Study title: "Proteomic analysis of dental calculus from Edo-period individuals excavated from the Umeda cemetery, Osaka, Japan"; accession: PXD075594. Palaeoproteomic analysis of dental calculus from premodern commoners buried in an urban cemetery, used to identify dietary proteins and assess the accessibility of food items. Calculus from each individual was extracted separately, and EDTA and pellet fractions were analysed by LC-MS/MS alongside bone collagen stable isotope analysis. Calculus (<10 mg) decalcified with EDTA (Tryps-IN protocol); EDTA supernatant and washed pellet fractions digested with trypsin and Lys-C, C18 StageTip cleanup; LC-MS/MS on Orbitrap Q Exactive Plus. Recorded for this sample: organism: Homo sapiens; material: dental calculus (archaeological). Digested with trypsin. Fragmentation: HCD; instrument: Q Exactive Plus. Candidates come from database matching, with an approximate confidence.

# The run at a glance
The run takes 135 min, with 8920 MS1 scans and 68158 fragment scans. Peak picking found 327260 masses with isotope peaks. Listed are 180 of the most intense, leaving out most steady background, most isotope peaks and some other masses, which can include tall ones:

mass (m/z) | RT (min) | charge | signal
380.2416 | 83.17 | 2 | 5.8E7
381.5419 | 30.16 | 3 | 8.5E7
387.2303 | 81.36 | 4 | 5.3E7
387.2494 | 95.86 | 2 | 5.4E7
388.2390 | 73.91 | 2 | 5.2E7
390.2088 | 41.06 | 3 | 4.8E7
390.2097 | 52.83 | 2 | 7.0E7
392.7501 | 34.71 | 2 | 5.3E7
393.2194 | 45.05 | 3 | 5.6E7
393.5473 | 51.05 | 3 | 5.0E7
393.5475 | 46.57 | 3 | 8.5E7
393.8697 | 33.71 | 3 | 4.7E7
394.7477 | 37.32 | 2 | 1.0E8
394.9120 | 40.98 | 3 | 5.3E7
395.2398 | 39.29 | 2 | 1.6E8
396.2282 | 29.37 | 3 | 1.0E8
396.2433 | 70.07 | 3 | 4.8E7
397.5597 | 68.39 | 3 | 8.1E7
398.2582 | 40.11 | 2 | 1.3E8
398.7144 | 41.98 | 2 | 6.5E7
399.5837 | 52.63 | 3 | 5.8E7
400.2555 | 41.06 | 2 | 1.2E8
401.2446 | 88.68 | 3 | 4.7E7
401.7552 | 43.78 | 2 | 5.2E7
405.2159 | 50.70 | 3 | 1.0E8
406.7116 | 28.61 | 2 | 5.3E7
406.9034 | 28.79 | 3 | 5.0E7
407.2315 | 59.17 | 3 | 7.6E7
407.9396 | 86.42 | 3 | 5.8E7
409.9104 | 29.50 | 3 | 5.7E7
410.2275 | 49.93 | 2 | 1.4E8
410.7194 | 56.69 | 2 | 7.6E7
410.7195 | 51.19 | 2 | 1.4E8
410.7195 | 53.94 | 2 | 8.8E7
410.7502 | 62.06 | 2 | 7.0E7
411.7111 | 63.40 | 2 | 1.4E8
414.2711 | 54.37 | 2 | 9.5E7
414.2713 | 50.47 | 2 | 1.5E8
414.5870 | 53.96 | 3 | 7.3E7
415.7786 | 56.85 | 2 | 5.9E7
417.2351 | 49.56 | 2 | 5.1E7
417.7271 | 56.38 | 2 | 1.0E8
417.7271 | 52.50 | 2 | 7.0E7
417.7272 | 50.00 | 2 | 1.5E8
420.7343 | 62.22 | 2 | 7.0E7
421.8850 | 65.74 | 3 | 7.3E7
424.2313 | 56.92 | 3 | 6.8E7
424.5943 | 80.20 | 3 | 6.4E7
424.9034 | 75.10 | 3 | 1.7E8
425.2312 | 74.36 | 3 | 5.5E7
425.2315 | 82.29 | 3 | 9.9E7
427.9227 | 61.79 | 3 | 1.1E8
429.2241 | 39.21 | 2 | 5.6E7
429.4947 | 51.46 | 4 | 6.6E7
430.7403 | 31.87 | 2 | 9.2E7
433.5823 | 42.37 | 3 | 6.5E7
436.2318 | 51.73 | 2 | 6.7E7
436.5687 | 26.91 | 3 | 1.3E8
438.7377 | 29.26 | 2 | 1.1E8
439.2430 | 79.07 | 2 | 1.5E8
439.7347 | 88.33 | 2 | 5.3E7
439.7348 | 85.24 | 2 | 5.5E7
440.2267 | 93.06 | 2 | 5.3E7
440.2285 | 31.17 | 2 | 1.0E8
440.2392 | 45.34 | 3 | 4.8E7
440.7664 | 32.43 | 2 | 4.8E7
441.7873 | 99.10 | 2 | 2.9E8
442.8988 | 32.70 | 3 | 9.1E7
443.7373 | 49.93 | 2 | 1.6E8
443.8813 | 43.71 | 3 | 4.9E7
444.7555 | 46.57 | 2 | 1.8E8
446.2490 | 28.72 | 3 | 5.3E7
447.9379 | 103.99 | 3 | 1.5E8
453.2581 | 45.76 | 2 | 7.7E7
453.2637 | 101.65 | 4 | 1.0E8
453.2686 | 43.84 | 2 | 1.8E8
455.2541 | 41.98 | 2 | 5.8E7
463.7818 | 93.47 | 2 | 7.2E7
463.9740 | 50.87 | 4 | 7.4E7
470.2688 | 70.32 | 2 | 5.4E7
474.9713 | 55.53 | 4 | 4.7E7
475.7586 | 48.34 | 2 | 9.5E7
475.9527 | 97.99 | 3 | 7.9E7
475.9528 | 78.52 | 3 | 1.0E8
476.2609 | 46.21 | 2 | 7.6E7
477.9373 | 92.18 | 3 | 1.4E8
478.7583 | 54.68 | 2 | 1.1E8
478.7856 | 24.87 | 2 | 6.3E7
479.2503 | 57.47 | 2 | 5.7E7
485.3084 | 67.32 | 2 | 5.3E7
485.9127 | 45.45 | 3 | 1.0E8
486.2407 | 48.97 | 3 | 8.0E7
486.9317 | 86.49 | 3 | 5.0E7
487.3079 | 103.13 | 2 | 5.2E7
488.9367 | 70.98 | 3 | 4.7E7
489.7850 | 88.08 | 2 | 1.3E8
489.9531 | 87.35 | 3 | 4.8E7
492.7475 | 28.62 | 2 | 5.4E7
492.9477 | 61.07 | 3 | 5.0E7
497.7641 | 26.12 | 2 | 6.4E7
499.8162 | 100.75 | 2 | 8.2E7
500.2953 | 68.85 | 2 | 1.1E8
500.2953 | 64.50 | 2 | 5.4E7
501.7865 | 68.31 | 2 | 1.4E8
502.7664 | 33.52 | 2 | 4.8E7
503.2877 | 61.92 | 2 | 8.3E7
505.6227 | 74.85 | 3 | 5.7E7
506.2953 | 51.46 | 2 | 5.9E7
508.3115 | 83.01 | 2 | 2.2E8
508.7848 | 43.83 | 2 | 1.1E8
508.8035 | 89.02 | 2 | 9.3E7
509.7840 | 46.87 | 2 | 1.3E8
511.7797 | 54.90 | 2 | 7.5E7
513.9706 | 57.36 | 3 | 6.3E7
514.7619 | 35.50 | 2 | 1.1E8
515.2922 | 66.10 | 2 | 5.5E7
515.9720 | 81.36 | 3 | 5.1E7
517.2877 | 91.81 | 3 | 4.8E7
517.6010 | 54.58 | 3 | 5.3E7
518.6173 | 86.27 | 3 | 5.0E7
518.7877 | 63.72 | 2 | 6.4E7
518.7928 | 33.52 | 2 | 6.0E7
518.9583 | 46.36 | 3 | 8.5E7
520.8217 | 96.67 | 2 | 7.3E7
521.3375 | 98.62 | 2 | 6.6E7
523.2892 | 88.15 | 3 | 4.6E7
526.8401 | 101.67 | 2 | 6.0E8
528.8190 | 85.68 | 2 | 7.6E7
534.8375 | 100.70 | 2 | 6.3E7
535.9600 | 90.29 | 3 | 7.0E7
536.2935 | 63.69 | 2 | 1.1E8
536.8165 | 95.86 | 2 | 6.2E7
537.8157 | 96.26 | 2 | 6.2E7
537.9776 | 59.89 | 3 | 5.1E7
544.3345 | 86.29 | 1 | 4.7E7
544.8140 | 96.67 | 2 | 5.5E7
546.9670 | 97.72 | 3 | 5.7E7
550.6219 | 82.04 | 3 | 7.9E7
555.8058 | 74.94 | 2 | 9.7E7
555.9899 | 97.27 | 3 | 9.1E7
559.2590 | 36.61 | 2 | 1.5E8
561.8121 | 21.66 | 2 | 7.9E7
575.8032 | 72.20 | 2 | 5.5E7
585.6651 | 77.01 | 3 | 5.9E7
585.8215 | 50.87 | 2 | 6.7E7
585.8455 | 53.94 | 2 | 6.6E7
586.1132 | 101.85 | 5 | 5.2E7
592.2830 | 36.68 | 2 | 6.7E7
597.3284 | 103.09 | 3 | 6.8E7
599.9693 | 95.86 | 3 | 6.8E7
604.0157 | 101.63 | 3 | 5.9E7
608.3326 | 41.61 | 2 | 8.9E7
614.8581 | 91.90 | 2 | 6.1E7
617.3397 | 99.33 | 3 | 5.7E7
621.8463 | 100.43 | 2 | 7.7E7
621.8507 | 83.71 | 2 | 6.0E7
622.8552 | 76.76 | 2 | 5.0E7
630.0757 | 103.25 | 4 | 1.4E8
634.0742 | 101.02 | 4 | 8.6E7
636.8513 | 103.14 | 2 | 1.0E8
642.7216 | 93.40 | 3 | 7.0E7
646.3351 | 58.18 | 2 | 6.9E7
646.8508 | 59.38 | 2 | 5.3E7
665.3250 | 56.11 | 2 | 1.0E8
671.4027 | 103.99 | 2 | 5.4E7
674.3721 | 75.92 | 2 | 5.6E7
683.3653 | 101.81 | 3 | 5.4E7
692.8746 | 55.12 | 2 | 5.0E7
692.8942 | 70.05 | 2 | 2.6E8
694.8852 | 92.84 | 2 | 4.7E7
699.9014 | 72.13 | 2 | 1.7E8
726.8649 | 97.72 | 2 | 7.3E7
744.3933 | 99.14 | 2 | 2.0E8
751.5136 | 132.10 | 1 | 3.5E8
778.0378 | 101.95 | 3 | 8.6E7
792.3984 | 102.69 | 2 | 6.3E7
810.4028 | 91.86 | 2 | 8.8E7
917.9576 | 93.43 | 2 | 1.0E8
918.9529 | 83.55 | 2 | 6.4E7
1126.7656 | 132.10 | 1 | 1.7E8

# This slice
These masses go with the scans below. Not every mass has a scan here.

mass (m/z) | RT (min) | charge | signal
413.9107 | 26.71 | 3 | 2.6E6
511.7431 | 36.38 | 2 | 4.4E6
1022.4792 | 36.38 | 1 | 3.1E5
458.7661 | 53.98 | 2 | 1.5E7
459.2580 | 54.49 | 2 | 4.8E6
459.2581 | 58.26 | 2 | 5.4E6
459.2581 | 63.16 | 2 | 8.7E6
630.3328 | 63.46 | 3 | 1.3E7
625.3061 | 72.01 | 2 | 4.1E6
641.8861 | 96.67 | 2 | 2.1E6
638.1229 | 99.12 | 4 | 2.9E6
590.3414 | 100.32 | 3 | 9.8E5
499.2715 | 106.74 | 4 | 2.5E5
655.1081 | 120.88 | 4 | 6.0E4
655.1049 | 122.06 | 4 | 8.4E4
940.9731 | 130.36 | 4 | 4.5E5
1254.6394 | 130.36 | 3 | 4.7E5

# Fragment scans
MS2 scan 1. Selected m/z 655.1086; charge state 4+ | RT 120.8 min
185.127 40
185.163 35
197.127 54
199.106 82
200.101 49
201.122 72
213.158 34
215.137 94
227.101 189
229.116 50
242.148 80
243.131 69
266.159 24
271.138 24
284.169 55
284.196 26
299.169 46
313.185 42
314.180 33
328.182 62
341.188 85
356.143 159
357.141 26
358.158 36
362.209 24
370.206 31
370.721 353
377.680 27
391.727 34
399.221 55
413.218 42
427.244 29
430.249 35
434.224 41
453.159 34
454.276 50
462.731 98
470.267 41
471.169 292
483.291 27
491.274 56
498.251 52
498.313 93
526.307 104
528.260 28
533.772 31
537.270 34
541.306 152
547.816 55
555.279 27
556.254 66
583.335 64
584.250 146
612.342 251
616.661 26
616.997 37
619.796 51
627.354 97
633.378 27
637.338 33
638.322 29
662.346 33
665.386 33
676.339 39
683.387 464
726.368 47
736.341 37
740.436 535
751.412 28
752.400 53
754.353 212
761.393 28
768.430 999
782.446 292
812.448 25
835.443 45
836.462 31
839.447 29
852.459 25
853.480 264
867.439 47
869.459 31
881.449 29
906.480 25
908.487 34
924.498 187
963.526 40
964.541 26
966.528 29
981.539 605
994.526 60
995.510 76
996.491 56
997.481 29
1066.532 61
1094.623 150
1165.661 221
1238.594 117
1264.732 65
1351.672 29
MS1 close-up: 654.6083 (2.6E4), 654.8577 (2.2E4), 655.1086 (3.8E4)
Peak assignments:
284.169	y2
341.188	y3
454.276	y4
541.306	y5
612.342	y6
683.387	y7
782.446	y8
391.727	y8++
853.480	y9
427.244	y9++
981.539	y11
491.274	y11++
1094.623	y12
547.816	y12++
1165.661	y13
583.335	y13++
1264.732	y14
924.498	y19++
616.661	y19+++
243.131	b2
470.267	b4
328.182	b6++
768.430	b7
994.526	b9
1238.594	b11
619.796	b11++
1351.672	b12
676.339	b12++
761.393	b14++
266.159	y2-H2O
836.462	y9-NH3
963.526	y11-H2O
867.439	y18-NH3++
637.338	b6-H2O
638.322	b6-NH3
751.412	b7-NH3
908.487	b18-H2O++
215.137	a2
740.436	a7
966.528	a9
185.127	internal-AI
185.163	internal-LV-CO
199.106	internal-PE-CO
200.101	internal-GAA
201.122	internal-SL
213.158	internal-LV
227.101	internal-PE
229.116	internal-DL
242.148	internal-AIG
284.196	internal-LVA
299.169	internal-QGI
313.185	internal-AIGA
356.143	internal-PEE
358.158	internal-EDL
399.221	internal-DLVA
471.169	internal-PEED
584.250	internal-PEEDL
616.997	y19+++ 13C
Candidate: LEARQGIPEEDLVAIGAAVAASLGHK with an M+2 precursor
Assignment confidence: high

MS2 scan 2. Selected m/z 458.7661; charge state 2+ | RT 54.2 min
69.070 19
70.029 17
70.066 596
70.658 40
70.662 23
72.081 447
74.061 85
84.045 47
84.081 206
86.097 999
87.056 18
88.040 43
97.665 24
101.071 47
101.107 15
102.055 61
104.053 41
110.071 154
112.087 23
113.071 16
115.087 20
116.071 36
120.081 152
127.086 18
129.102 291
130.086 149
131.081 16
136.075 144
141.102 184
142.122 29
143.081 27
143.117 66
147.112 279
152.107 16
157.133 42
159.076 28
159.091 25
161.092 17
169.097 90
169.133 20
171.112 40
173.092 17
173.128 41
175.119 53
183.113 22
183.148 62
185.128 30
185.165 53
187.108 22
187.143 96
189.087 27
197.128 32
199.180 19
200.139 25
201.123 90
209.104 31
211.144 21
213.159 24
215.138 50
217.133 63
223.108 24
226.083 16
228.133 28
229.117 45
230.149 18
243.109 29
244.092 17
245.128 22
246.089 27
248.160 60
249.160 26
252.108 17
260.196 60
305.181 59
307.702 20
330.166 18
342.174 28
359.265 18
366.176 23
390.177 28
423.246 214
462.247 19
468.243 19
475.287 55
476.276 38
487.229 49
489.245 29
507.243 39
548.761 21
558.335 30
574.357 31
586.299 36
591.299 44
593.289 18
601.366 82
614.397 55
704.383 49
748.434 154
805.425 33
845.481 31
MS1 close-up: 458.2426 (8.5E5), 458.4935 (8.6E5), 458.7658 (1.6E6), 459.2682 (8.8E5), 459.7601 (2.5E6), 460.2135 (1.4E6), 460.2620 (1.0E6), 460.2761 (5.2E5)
Peak assignments:
147.112	y1
260.196	y2
359.265	y3
601.366	y5
748.434	y6
845.481	y7
423.246	y7++
169.097	b2
129.102	y1-H2O
130.086	y1-NH3
141.102	a2
185.165	internal-VI-CO
200.139	internal-QV-CO
213.159	internal-VI
217.133	internal-PF-CO
228.133	internal-QV
243.109	internal-NQ
245.128	internal-PF
342.174	internal-NQV
390.177	internal-FNQ
487.229	internal-PFNQ
489.245	internal-FNQV
586.299	internal-PFNQV
70.066	immonium P
72.081	immonium V
84.045	immonium Q-NH3
84.081	immonium K-NH3
86.097	immonium L/I
87.056	immonium N
101.071	immonium Q
101.107	immonium K
120.081	immonium F
Candidate: APFNQVIK
Assignment confidence: high

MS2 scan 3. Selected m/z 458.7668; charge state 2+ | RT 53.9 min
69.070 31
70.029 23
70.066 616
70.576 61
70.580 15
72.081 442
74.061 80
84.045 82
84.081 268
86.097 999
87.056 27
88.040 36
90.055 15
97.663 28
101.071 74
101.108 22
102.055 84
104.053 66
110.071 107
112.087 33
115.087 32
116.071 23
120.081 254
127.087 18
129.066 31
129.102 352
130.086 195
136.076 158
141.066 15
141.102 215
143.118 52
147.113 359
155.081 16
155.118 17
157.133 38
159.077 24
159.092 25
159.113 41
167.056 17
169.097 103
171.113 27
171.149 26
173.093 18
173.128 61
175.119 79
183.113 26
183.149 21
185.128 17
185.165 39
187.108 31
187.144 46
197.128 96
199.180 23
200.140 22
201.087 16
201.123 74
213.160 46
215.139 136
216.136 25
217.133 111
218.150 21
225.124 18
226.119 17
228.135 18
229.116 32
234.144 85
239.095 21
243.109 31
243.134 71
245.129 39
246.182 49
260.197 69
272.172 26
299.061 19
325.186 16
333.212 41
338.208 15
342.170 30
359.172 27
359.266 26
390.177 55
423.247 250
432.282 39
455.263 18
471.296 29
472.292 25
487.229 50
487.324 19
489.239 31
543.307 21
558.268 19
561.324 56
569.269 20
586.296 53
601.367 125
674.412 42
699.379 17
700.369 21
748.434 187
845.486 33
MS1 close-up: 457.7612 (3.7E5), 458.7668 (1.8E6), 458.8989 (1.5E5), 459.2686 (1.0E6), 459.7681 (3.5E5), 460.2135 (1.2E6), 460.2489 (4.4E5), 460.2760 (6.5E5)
The same precursor as scan 2 and at about the same time. Recurring here: scan 2's b2, y1, y2, y3, y5, y6, y7 and y7++.
Peak assignments:
147.113	y1
260.197	y2
359.266	y3
487.324	y4
601.367	y5
748.434	y6
845.486	y7
423.247	y7++
169.097	b2
558.268	b5
129.102	y1-H2O
130.086	y1-NH3
141.102	a2
185.165	internal-VI-CO
200.140	internal-QV-CO
213.160	internal-VI
217.133	internal-PF-CO
228.135	internal-QV
243.109	internal-NQ
245.129	internal-PF
359.172	internal-PFN
390.177	internal-FNQ
455.263	internal-NQVI
487.229	internal-PFNQ
586.296	internal-PFNQV
699.379	internal-PFNQVI
70.066	immonium P
72.081	immonium V
84.045	immonium Q-NH3
84.081	immonium K-NH3
86.097	immonium L/I
87.056	immonium N
101.071	immonium Q
101.108	immonium K
120.081	immonium F
Candidate: APFNQVIK
Assignment confidence: high

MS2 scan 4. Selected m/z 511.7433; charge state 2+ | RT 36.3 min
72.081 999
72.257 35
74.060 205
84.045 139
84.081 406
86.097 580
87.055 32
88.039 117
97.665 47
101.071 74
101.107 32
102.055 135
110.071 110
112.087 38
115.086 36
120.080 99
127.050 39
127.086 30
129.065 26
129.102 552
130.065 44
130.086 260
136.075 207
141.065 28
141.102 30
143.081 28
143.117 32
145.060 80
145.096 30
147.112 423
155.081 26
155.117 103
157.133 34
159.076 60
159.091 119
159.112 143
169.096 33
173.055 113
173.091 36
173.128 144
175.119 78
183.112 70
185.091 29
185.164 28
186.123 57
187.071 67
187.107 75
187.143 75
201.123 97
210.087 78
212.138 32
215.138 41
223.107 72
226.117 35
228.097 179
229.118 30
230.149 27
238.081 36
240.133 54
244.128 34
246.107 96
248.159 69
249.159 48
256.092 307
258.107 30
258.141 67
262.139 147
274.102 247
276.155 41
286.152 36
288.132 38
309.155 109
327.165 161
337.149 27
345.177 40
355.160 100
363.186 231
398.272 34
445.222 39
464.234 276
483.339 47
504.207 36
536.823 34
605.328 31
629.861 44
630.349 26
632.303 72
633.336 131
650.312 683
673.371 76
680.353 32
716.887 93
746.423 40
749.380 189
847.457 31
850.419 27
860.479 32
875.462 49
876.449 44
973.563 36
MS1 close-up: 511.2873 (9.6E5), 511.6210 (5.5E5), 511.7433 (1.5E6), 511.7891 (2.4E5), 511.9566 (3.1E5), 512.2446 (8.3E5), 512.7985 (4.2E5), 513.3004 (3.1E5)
Peak assignments:
147.112	y1
262.139	y2
363.186	y3
464.234	y4
650.312	y5
749.380	y6
850.419	y7
173.055	b2
274.102	b3
129.102	y1-H2O
130.086	y1-NH3
244.128	y2-H2O
345.177	y3-H2O
632.303	y5-H2O
445.222	y8-H2O++
256.092	b3-H2O
355.160	b4-H2O
88.039	a1
145.060	a2
246.107	a3
141.065	internal-GT-H2O
159.076	internal-GT
173.128	internal-TV-CO
183.112	internal-TV-H2O
201.123	internal-TV
286.152	internal-VW
288.132	internal-WT
504.207	internal-WTTD
72.081	immonium V
74.060	immonium T
84.081	immonium K-NH3
101.107	immonium K
159.091	immonium W
Candidate: DGTVWTTDK
Assignment confidence: high

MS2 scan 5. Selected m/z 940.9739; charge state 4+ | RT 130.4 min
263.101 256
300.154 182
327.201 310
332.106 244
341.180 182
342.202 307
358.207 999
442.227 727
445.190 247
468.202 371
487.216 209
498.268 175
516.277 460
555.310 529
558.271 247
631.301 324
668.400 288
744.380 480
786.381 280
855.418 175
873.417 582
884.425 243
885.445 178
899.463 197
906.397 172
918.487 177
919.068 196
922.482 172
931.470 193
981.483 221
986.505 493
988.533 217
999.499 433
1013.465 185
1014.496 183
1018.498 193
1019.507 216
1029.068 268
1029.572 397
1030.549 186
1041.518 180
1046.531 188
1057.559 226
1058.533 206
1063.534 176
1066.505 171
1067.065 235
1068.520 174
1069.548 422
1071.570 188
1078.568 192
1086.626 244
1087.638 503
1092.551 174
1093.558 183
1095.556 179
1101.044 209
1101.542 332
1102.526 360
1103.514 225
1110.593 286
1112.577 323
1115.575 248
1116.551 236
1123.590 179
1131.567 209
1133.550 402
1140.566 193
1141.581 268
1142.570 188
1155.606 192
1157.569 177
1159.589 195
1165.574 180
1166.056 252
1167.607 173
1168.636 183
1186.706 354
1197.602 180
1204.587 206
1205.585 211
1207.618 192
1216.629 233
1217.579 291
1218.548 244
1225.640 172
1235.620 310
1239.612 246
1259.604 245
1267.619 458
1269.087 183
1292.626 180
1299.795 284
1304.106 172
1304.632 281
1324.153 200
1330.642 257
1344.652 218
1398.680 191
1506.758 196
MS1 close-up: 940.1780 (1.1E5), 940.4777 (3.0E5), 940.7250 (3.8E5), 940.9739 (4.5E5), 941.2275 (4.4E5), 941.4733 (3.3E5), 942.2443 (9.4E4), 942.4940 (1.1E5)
Peak assignments:
358.207	y3
516.277	y5
631.301	y6
744.380	y7
873.417	y8
986.505	y9
1133.550	y10
1204.587	y11
1101.044	y20++
1165.574	y21++
1267.619	y23++
1324.153	y24++
327.201	b3
442.227	b4
555.310	b5
668.400	b6
999.499	b9
1112.577	b10
341.180	y3-NH3
498.268	y5-H2O
855.418	y8-H2O
1069.548	y10-CH4SO
558.271	y10-H2O++
981.483	b9-H2O
1095.556	b10-NH3
300.154	internal-DLA
332.106	internal-SED
342.202	internal-LDI
445.190	internal-ISED
1101.542	y20++ 13C
1205.585	y11 13C
Candidate: NVLDIISEDILGFEANEQRAVDLAM[+15.9949]IELDGTPNK with an M+2 precursor
Assignment confidence: fairly high

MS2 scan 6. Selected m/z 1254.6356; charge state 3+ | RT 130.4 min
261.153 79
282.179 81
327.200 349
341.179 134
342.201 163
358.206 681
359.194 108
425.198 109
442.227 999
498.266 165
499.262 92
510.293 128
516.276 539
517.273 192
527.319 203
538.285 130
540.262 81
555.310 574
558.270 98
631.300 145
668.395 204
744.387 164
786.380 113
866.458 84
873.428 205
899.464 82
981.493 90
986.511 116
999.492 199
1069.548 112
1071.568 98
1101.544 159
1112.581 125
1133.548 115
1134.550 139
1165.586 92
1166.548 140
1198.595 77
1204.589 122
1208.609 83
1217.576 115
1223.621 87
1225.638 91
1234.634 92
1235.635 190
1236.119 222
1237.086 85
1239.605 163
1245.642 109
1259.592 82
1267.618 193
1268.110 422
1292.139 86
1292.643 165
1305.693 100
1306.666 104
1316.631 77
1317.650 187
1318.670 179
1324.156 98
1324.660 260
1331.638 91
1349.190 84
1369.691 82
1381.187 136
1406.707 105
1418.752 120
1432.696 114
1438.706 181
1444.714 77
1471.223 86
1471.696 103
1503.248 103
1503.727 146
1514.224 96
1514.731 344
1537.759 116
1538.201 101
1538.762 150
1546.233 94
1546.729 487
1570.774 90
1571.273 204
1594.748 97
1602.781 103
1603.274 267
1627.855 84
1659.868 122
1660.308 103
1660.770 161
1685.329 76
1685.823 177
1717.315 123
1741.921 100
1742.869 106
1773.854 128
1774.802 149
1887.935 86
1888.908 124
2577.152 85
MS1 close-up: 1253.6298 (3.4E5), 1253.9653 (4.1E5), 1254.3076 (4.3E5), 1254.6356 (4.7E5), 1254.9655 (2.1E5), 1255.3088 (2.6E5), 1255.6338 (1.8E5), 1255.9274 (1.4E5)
Peak assignments:
261.153	y2
358.206	y3
516.276	y5
631.300	y6
744.387	y7
873.428	y8
986.511	y9
1133.548	y10
1204.589	y11
1317.650	y12
1432.696	y13
1602.781	y15
1887.935	y17
1101.544	y20++
1239.605	y22++
1268.110	y23++
1324.660	y24++
1381.187	y25++
1438.706	y26++
1546.729	y28++
1603.274	y29++
1717.315	y31++
1773.854	y32++
327.200	b3
442.227	b4
555.310	b5
668.395	b6
999.492	b9
1112.581	b10
341.179	y3-NH3
498.266	y5-H2O
1069.548	y10-CH4SO
558.270	y10-H2O++
1514.731	y14-NH3
1259.592	y23-NH3++
1292.643	y24-CH4SO++
1349.190	y25-CH4SO++
1538.201	y28-NH3++
1571.273	y29-CH4SO++
1594.748	y29-NH3++
1685.329	y31-CH4SO++
425.198	b4-NH3
538.285	b5-NH3
866.458	b8-H2O
981.493	b9-H2O
527.319	a5
342.201	internal-LDI
1134.550	y10 13C
1685.823	y31-CH4SO++ 13C
Candidate: NVLDIISEDILGFEANEQ[+0.9840]RAVDLAM[+15.9949]IELDGTPNK with an M+2 precursor
Assignment confidence: low
Also possible: NVLDIISEDILGFEAN[+0.9840]EQRAVDLAM[+15.9949]IELDGTPNK with an M+2 precursor - low

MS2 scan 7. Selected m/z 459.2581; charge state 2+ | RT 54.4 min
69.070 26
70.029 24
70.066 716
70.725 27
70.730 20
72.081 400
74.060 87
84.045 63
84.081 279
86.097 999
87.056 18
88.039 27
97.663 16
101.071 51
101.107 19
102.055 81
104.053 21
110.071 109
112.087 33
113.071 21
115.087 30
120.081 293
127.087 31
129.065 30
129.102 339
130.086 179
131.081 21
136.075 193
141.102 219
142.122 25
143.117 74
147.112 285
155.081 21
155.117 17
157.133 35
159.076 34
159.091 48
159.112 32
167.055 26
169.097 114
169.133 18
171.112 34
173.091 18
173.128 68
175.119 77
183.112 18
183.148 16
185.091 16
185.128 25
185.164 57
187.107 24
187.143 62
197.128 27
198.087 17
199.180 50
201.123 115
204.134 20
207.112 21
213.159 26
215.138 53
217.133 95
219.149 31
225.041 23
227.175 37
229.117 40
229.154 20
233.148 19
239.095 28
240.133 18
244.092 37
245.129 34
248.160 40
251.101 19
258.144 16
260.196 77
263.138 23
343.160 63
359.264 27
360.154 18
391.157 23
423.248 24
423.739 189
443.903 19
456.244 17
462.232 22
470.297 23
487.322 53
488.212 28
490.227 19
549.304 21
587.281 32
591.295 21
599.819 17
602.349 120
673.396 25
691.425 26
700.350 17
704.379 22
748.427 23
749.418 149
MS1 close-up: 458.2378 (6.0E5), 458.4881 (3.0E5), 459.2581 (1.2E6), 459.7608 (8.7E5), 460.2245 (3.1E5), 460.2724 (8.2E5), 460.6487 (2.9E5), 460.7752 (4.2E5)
Against scan 3, the neutral mass is about 0.98 Da heavier. Recurring here: scan 3's b2, y1, y2, y3 and y4. Moved by the same mass, divided by the ion's charge: scan 3's y5 to 602.349, y6 to 749.418, y7++ to 423.739.
Peak assignments:
147.112	y1
260.196	y2
359.264	y3
487.322	y4
602.349	y5
749.418	y6
423.739	y7++
169.097	b2
129.102	y1-H2O
130.086	y1-NH3
470.297	y4-NH3
141.102	a2
185.164	internal-VI-CO
213.159	internal-VI
217.133	internal-PF-CO
244.092	internal-N[+0.9840]Q
245.129	internal-PF
343.160	internal-N[+0.9840]QV
360.154	internal-PFN[+0.9840]
391.157	internal-FN[+0.9840]Q
456.244	internal-N[+0.9840]QVI
488.212	internal-PFN[+0.9840]Q
490.227	internal-FN[+0.9840]QV
587.281	internal-PFN[+0.9840]QV
70.066	immonium P
72.081	immonium V
84.045	immonium Q-NH3
84.081	immonium K-NH3
86.097	immonium L/I
101.071	immonium Q
101.107	immonium K
120.081	immonium F
Candidate: APFN[+0.9840]QVIK
Assignment confidence: high

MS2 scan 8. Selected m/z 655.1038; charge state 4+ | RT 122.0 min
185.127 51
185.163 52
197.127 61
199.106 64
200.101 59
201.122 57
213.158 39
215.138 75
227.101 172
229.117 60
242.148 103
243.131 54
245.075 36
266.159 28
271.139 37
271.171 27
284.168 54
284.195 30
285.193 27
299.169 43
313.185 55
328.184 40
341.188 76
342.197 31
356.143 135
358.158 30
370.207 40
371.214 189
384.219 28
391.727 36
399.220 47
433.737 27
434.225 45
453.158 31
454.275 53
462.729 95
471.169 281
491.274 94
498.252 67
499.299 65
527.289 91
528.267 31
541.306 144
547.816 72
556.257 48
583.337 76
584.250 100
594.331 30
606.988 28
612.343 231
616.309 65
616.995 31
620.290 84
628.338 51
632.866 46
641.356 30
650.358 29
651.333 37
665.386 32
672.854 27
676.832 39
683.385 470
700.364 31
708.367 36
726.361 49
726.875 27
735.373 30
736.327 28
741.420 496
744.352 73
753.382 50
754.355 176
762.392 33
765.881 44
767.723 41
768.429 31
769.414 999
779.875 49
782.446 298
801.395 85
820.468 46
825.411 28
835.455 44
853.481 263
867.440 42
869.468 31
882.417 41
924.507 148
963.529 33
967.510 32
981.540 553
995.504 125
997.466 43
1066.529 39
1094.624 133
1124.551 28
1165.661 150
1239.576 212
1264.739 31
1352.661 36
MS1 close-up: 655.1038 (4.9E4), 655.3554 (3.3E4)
Peak assignments:
284.168	y2
341.188	y3
454.275	y4
541.306	y5
612.343	y6
683.385	y7
342.197	y7++
782.446	y8
391.727	y8++
853.481	y9
981.540	y11
491.274	y11++
1094.624	y12
547.816	y12++
1165.661	y13
583.337	y13++
1264.739	y14
632.866	y14++
243.131	b2
769.414	b7
433.737	b8++
995.504	b9
498.252	b9++
1124.551	b10
1239.576	b11
620.290	b11++
1352.661	b12
676.832	b12++
726.361	b13++
967.510	b19++
266.159	y2-H2O
594.331	y6-H2O
963.529	y11-H2O
867.440	y18-NH3++
753.382	b14-NH3++
215.138	a2
741.420	a7
185.127	internal-AI
185.163	internal-LV-CO
199.106	internal-PE-CO
200.101	internal-GAA
201.122	internal-SL
213.158	internal-LV
227.101	internal-PE
229.117	internal-DL
242.148	internal-AIG
245.075	internal-ED
284.195	internal-LVA
299.169	internal-GAAV
313.185	internal-AIGA
328.184	internal-DLV
356.143	internal-PEE
358.158	internal-EDL
399.220	internal-DLVA
471.169	internal-PEED
584.250	internal-PEEDL
Candidate: LEARQ[+0.9840]GIPEEDLVAIGAAVAASLGHK with an M+1 precursor
Assignment confidence: fairly high

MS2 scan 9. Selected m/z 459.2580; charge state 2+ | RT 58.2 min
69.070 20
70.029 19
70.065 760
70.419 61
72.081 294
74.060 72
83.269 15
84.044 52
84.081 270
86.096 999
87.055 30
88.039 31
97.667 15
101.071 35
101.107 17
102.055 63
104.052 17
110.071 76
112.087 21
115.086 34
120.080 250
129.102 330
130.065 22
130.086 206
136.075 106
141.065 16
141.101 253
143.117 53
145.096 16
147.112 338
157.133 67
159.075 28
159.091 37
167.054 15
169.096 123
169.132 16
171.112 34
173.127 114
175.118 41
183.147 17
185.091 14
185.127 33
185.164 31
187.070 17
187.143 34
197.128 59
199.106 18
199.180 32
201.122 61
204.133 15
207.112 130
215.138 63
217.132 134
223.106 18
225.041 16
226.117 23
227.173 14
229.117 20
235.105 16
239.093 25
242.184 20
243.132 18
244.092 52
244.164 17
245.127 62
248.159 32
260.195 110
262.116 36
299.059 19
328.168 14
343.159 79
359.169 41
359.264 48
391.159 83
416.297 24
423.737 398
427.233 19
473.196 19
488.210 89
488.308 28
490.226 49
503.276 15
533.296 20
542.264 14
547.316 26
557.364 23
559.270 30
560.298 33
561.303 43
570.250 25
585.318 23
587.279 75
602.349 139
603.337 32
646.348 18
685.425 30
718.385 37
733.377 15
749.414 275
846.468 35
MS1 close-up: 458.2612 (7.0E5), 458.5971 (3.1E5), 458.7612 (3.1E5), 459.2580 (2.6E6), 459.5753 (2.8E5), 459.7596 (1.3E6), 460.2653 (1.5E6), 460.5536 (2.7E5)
The same precursor as scan 7, but 4 min later. A modification may sit on another residue here, which would move the fragments between the two sites. The peaks in common include scan 7's b2, y1, y2, y3, y5, y6 and y7++.
Peak assignments:
147.112	y1
260.195	y2
359.264	y3
488.308	y4
602.349	y5
749.414	y6
846.468	y7
423.737	y7++
169.096	b2
129.102	y1-H2O
130.086	y1-NH3
242.184	y2-H2O
585.318	y5-NH3
141.101	a2
201.122	internal-Q[+0.9840]V-CO
217.132	internal-PF-CO
229.117	internal-Q[+0.9840]V
244.092	internal-NQ[+0.9840]
245.127	internal-PF
262.116	internal-FN
343.159	internal-NQ[+0.9840]V
359.169	internal-PFN
391.159	internal-FNQ[+0.9840]
488.210	internal-PFNQ[+0.9840]
490.226	internal-FNQ[+0.9840]V
587.279	internal-PFNQ[+0.9840]V
70.065	immonium P
72.081	immonium V
84.081	immonium K-NH3
86.096	immonium L/I
87.055	immonium N
101.107	immonium K
120.080	immonium F
Candidate: APFNQ[+0.9840]VIK
Assignment confidence: fairly high
Also possible: APFN[+0.9840]QVIK - very low
Same sequence; the site is what is uncertain.

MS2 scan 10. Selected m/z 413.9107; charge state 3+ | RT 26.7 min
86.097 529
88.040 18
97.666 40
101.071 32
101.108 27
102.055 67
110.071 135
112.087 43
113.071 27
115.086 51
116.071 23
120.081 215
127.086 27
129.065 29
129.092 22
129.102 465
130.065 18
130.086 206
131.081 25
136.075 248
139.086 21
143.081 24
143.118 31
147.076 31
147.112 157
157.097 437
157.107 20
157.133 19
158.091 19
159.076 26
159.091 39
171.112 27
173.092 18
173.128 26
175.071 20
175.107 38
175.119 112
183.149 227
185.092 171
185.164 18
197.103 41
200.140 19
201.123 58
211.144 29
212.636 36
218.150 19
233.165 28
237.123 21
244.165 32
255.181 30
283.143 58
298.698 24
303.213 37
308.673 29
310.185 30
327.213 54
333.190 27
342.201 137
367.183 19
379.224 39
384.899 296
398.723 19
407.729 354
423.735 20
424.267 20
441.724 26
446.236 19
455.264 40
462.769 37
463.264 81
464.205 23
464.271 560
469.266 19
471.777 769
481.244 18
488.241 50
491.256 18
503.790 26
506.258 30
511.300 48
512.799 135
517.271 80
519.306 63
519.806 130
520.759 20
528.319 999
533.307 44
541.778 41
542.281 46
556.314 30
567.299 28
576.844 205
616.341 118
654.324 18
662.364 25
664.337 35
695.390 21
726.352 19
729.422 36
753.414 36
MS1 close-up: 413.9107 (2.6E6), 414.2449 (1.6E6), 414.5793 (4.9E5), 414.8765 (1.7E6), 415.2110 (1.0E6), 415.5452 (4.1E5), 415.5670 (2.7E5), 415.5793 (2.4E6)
Peak assignments:
147.112	y1
303.213	y2
616.341	y5
308.673	y5++
729.422	y6
471.777	y8++
528.319	y9++
576.844	y10++
384.899	y10+++
185.092	b2
511.300	b5
129.102	y1-H2O
130.086	y1-NH3
462.769	y8-H2O++
463.264	y8-NH3++
519.806	y9-NH3++
157.097	a2
143.118	internal-IG-CO
171.112	internal-IG
183.149	internal-PI-CO
211.144	internal-PI
327.213	internal-IGR
424.267	internal-PIGR
86.097	immonium L/I
101.108	immonium K
112.087	immonium R-NH3
Candidate: SPIGRIPSQ[+0.9840]RK
Assignment confidence: fairly high

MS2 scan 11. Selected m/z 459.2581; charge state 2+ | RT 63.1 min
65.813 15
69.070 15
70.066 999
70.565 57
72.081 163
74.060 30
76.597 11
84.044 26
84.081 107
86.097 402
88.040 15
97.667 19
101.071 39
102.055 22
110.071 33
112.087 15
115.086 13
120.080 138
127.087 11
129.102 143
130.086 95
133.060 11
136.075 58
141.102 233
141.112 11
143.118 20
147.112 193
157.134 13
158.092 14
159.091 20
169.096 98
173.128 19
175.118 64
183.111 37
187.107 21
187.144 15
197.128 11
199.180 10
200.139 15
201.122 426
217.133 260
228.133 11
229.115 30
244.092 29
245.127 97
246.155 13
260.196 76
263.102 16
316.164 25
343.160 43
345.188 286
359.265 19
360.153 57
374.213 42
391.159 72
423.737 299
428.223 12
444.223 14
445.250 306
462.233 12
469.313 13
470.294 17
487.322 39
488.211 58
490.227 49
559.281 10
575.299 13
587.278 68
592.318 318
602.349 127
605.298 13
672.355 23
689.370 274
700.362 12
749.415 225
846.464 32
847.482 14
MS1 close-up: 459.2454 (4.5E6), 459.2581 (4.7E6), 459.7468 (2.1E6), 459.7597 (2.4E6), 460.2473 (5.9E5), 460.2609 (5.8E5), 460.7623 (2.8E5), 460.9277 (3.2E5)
Same precursor as scan 7, but 9 min later. Shared peaks include that scan's b2, y1, y2, y3, y4, y5, y6 and y7++.
Peak assignments:
147.112	y1
260.196	y2
359.265	y3
487.322	y4
602.349	y5
749.415	y6
846.464	y7
423.737	y7++
169.096	b2
316.164	b3
129.102	y1-H2O
130.086	y1-NH3
469.313	y4-H2O
470.294	y4-NH3
141.102	a2
200.139	internal-QV-CO
217.133	internal-PF-CO
228.133	internal-QV
244.092	internal-N[+0.9840]Q
245.127	internal-PF
263.102	internal-FN[+0.9840]
343.160	internal-N[+0.9840]QV
360.153	internal-PFN[+0.9840]
391.159	internal-FN[+0.9840]Q
488.211	internal-PFN[+0.9840]Q
490.227	internal-FN[+0.9840]QV
587.278	internal-PFN[+0.9840]QV
700.362	internal-PFN[+0.9840]QVI
70.066	immonium P
72.081	immonium V
84.044	immonium Q-NH3
84.081	immonium K-NH3
86.097	immonium L/I
101.071	immonium Q
120.080	immonium F
Candidate: APFN[+0.9840]QVIK
Assignment confidence: high

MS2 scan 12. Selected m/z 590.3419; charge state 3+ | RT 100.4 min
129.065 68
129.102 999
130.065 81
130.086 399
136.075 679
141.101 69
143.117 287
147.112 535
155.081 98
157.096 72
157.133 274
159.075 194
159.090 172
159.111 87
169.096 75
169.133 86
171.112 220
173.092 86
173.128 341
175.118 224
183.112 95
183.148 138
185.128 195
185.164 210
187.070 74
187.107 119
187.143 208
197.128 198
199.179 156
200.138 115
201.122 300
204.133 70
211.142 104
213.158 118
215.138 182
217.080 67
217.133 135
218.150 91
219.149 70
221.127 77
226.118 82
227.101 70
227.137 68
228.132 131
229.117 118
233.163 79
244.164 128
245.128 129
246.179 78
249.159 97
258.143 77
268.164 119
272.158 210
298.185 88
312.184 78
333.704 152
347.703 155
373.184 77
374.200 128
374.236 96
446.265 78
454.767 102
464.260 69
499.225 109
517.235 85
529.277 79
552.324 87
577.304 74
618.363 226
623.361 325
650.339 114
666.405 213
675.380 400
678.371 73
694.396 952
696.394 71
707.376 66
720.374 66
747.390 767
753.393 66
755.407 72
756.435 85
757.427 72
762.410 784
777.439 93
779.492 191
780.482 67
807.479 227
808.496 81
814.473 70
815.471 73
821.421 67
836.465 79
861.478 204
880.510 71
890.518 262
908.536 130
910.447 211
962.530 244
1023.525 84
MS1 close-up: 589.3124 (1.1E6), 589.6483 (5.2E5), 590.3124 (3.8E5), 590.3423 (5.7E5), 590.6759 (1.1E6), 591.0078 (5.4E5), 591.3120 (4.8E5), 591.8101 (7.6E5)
Peak assignments:
147.112	y1
246.179	y2
159.111	y3++
374.236	y4
618.363	y6
675.380	y7
762.410	y8
861.478	y9
962.530	y10
129.065	b2
552.324	b6
623.361	b7
312.184	b7++
694.396	b8
347.703	b8++
807.479	b9
908.536	b10
454.767	b10++
129.102	y1-H2O
130.086	y1-NH3
890.518	b10-H2O
666.405	a8
228.132	internal-GAV
268.164	internal-GPL
373.184	internal-PFGA
Candidate: GARGPLAAITVSGPFGAVK
Assignment confidence: high

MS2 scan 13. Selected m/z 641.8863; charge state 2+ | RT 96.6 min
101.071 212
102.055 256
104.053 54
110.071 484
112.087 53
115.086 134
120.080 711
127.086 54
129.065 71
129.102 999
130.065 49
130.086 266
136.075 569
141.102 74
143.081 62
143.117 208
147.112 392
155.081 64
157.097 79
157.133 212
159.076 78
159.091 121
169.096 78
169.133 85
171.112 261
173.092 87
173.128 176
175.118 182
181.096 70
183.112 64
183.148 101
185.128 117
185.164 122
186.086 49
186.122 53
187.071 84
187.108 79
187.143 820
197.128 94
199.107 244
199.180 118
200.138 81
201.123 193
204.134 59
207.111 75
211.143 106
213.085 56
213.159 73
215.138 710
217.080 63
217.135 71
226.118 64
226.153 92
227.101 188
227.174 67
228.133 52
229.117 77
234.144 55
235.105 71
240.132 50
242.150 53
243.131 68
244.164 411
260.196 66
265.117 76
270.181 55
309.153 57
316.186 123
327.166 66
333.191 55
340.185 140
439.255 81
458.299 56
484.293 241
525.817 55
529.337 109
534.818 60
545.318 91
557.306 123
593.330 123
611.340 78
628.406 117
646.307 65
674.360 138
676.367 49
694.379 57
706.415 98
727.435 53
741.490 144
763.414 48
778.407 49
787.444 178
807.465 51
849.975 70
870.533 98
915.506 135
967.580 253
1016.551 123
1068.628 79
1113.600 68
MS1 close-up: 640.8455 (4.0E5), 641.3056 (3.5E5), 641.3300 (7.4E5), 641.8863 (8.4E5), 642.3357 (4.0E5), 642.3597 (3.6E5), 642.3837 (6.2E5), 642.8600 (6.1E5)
Peak assignments:
147.112	y1
244.164	y2
458.299	y4
529.337	y5
628.406	y6
741.490	y7
870.533	y8
967.580	y9
484.293	y9++
1068.628	y10
534.818	y10++
215.138	b2
316.186	b3
129.102	y1-H2O
130.086	y1-NH3
226.153	y2-H2O
525.817	y10-H2O++
197.128	b2-H2O
807.465	b8-H2O
187.143	a2
340.185	internal-PEL
439.255	internal-PELV
611.340	internal-PELVAT
102.055	immonium E
Candidate: TLTPELVATLPK
Assignment confidence: high

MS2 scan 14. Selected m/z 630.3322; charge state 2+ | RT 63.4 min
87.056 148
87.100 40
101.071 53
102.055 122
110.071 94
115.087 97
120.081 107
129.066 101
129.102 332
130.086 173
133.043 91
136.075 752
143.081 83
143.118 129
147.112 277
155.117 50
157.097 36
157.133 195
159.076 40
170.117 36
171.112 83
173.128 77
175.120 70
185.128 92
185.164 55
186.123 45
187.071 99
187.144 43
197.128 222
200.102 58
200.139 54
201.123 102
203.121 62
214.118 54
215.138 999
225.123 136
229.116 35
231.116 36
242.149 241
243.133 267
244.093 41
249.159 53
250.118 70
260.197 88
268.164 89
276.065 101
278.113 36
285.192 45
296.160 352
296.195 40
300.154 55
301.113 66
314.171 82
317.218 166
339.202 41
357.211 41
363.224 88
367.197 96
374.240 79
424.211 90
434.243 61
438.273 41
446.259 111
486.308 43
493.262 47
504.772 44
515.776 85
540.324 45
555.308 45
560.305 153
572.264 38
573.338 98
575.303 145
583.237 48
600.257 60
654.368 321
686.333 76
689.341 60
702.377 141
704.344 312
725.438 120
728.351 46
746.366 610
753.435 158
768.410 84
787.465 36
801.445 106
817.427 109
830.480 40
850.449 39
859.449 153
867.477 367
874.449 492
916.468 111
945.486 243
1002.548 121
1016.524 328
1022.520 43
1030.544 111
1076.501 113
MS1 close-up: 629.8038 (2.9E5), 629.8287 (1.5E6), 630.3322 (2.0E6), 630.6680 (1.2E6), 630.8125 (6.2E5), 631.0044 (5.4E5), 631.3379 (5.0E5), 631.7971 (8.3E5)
Peak assignments:
147.112	y1
260.197	y2
317.218	y3
446.259	y4
575.303	y5
704.344	y6
817.427	y7
874.449	y8
945.486	y9
1016.524	y10
243.133	b2
314.171	b3
555.308	b6
129.102	y1-H2O
130.086	y1-NH3
686.333	y6-H2O
225.123	b2-H2O
296.160	b3-H2O
367.197	b4-H2O
102.055	a1
215.138	a2
200.102	internal-AAG
242.149	internal-AGI
300.154	internal-GIE
Candidate: EIAAGIEEEGLK with an M+1 precursor
Assignment confidence: high

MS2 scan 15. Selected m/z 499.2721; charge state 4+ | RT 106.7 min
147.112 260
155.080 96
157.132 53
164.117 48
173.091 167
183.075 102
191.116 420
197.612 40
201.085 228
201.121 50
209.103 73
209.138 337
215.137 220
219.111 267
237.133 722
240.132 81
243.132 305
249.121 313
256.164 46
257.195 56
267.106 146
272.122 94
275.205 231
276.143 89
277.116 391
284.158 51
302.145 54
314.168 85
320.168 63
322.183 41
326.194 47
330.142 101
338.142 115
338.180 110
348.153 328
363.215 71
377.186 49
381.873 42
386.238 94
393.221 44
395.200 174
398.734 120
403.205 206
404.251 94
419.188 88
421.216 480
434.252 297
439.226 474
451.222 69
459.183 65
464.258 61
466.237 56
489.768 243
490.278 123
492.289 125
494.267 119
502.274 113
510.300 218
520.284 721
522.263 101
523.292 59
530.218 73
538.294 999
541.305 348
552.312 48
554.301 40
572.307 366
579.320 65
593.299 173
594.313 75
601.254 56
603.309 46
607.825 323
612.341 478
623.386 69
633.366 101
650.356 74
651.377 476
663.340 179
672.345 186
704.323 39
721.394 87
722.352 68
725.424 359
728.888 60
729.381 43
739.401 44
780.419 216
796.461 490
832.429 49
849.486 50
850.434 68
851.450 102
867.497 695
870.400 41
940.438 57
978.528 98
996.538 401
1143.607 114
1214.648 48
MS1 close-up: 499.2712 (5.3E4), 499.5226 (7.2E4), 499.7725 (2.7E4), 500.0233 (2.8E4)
Peak assignments:
147.112	y1
275.205	y2
404.251	y3
541.305	y4
612.341	y5
725.424	y6
363.215	y6++
796.461	y7
398.734	y7++
867.497	y8
434.252	y8++
996.538	y9
1143.607	y10
572.307	y10++
381.873	y10+++
1214.648	y11
607.825	y11++
672.345	y12++
728.888	y13++
237.133	b2
338.180	b3
439.226	b4
538.294	b5
651.377	b6
326.194	b6++
780.419	b7
851.450	b8
257.195	y2-H2O
386.238	y3-H2O
523.292	y4-H2O
849.486	y8-H2O
978.528	y9-H2O
489.768	y9-H2O++
663.340	y12-H2O++
320.168	b3-H2O
421.216	b4-H2O
520.284	b5-H2O
633.366	b6-H2O
209.138	a2
510.300	a5
623.386	a6
173.091	internal-EA-CO
183.075	internal-EA-H2O
191.116	internal-AF-CO
201.085	internal-EA
201.121	internal-VT
209.103	internal-AH
215.137	internal-LE-CO
219.111	internal-AF
243.132	internal-LE
249.121	internal-FE-CO
256.164	internal-AAL
267.106	internal-HE
272.122	internal-EAA
277.116	internal-FE
314.168	internal-LEA
322.183	internal-LAH
330.142	internal-EAF-H2O
338.142	internal-AHE
348.153	internal-EAF
393.221	internal-ALAH
395.200	internal-HEK
419.188	internal-AFEA
466.237	internal-AHEK
Candidate: HVTTVLEAFEAALAHEKK
Assignment confidence: high

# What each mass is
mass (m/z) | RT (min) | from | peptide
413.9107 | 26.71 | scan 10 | SPIGRIPSQ[+0.9840]RK
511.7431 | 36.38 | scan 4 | DGTVWTTDK
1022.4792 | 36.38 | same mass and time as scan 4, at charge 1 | DGTVWTTDK
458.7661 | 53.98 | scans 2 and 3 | APFNQVIK
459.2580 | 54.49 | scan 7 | APFN[+0.9840]QVIK
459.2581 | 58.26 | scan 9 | APFNQ[+0.9840]VIK (site uncertain)
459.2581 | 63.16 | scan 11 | APFN[+0.9840]QVIK
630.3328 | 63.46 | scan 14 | EIAAGIEEEGLK with an M+1 precursor
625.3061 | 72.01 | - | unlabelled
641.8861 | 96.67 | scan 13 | TLTPELVATLPK
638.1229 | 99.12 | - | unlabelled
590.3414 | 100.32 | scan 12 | GARGPLAAITVSGPFGAVK
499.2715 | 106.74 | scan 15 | HVTTVLEAFEAALAHEKK
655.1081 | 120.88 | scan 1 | LEARQGIPEEDLVAIGAAVAASLGHK with an M+2 precursor
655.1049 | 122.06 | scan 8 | LEARQ[+0.9840]GIPEEDLVAIGAAVAASLGHK with an M+1 precursor
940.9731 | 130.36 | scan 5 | NVLDIISEDILGFEANEQRAVDLAM[+15.9949]IELDGTPNK with an M+2 precursor
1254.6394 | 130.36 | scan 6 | NVLDIISEDILGFEANEQ[+0.9840]RAVDLAM[+15.9949]IELDGTPNK with an M+2 precursor (uncertain)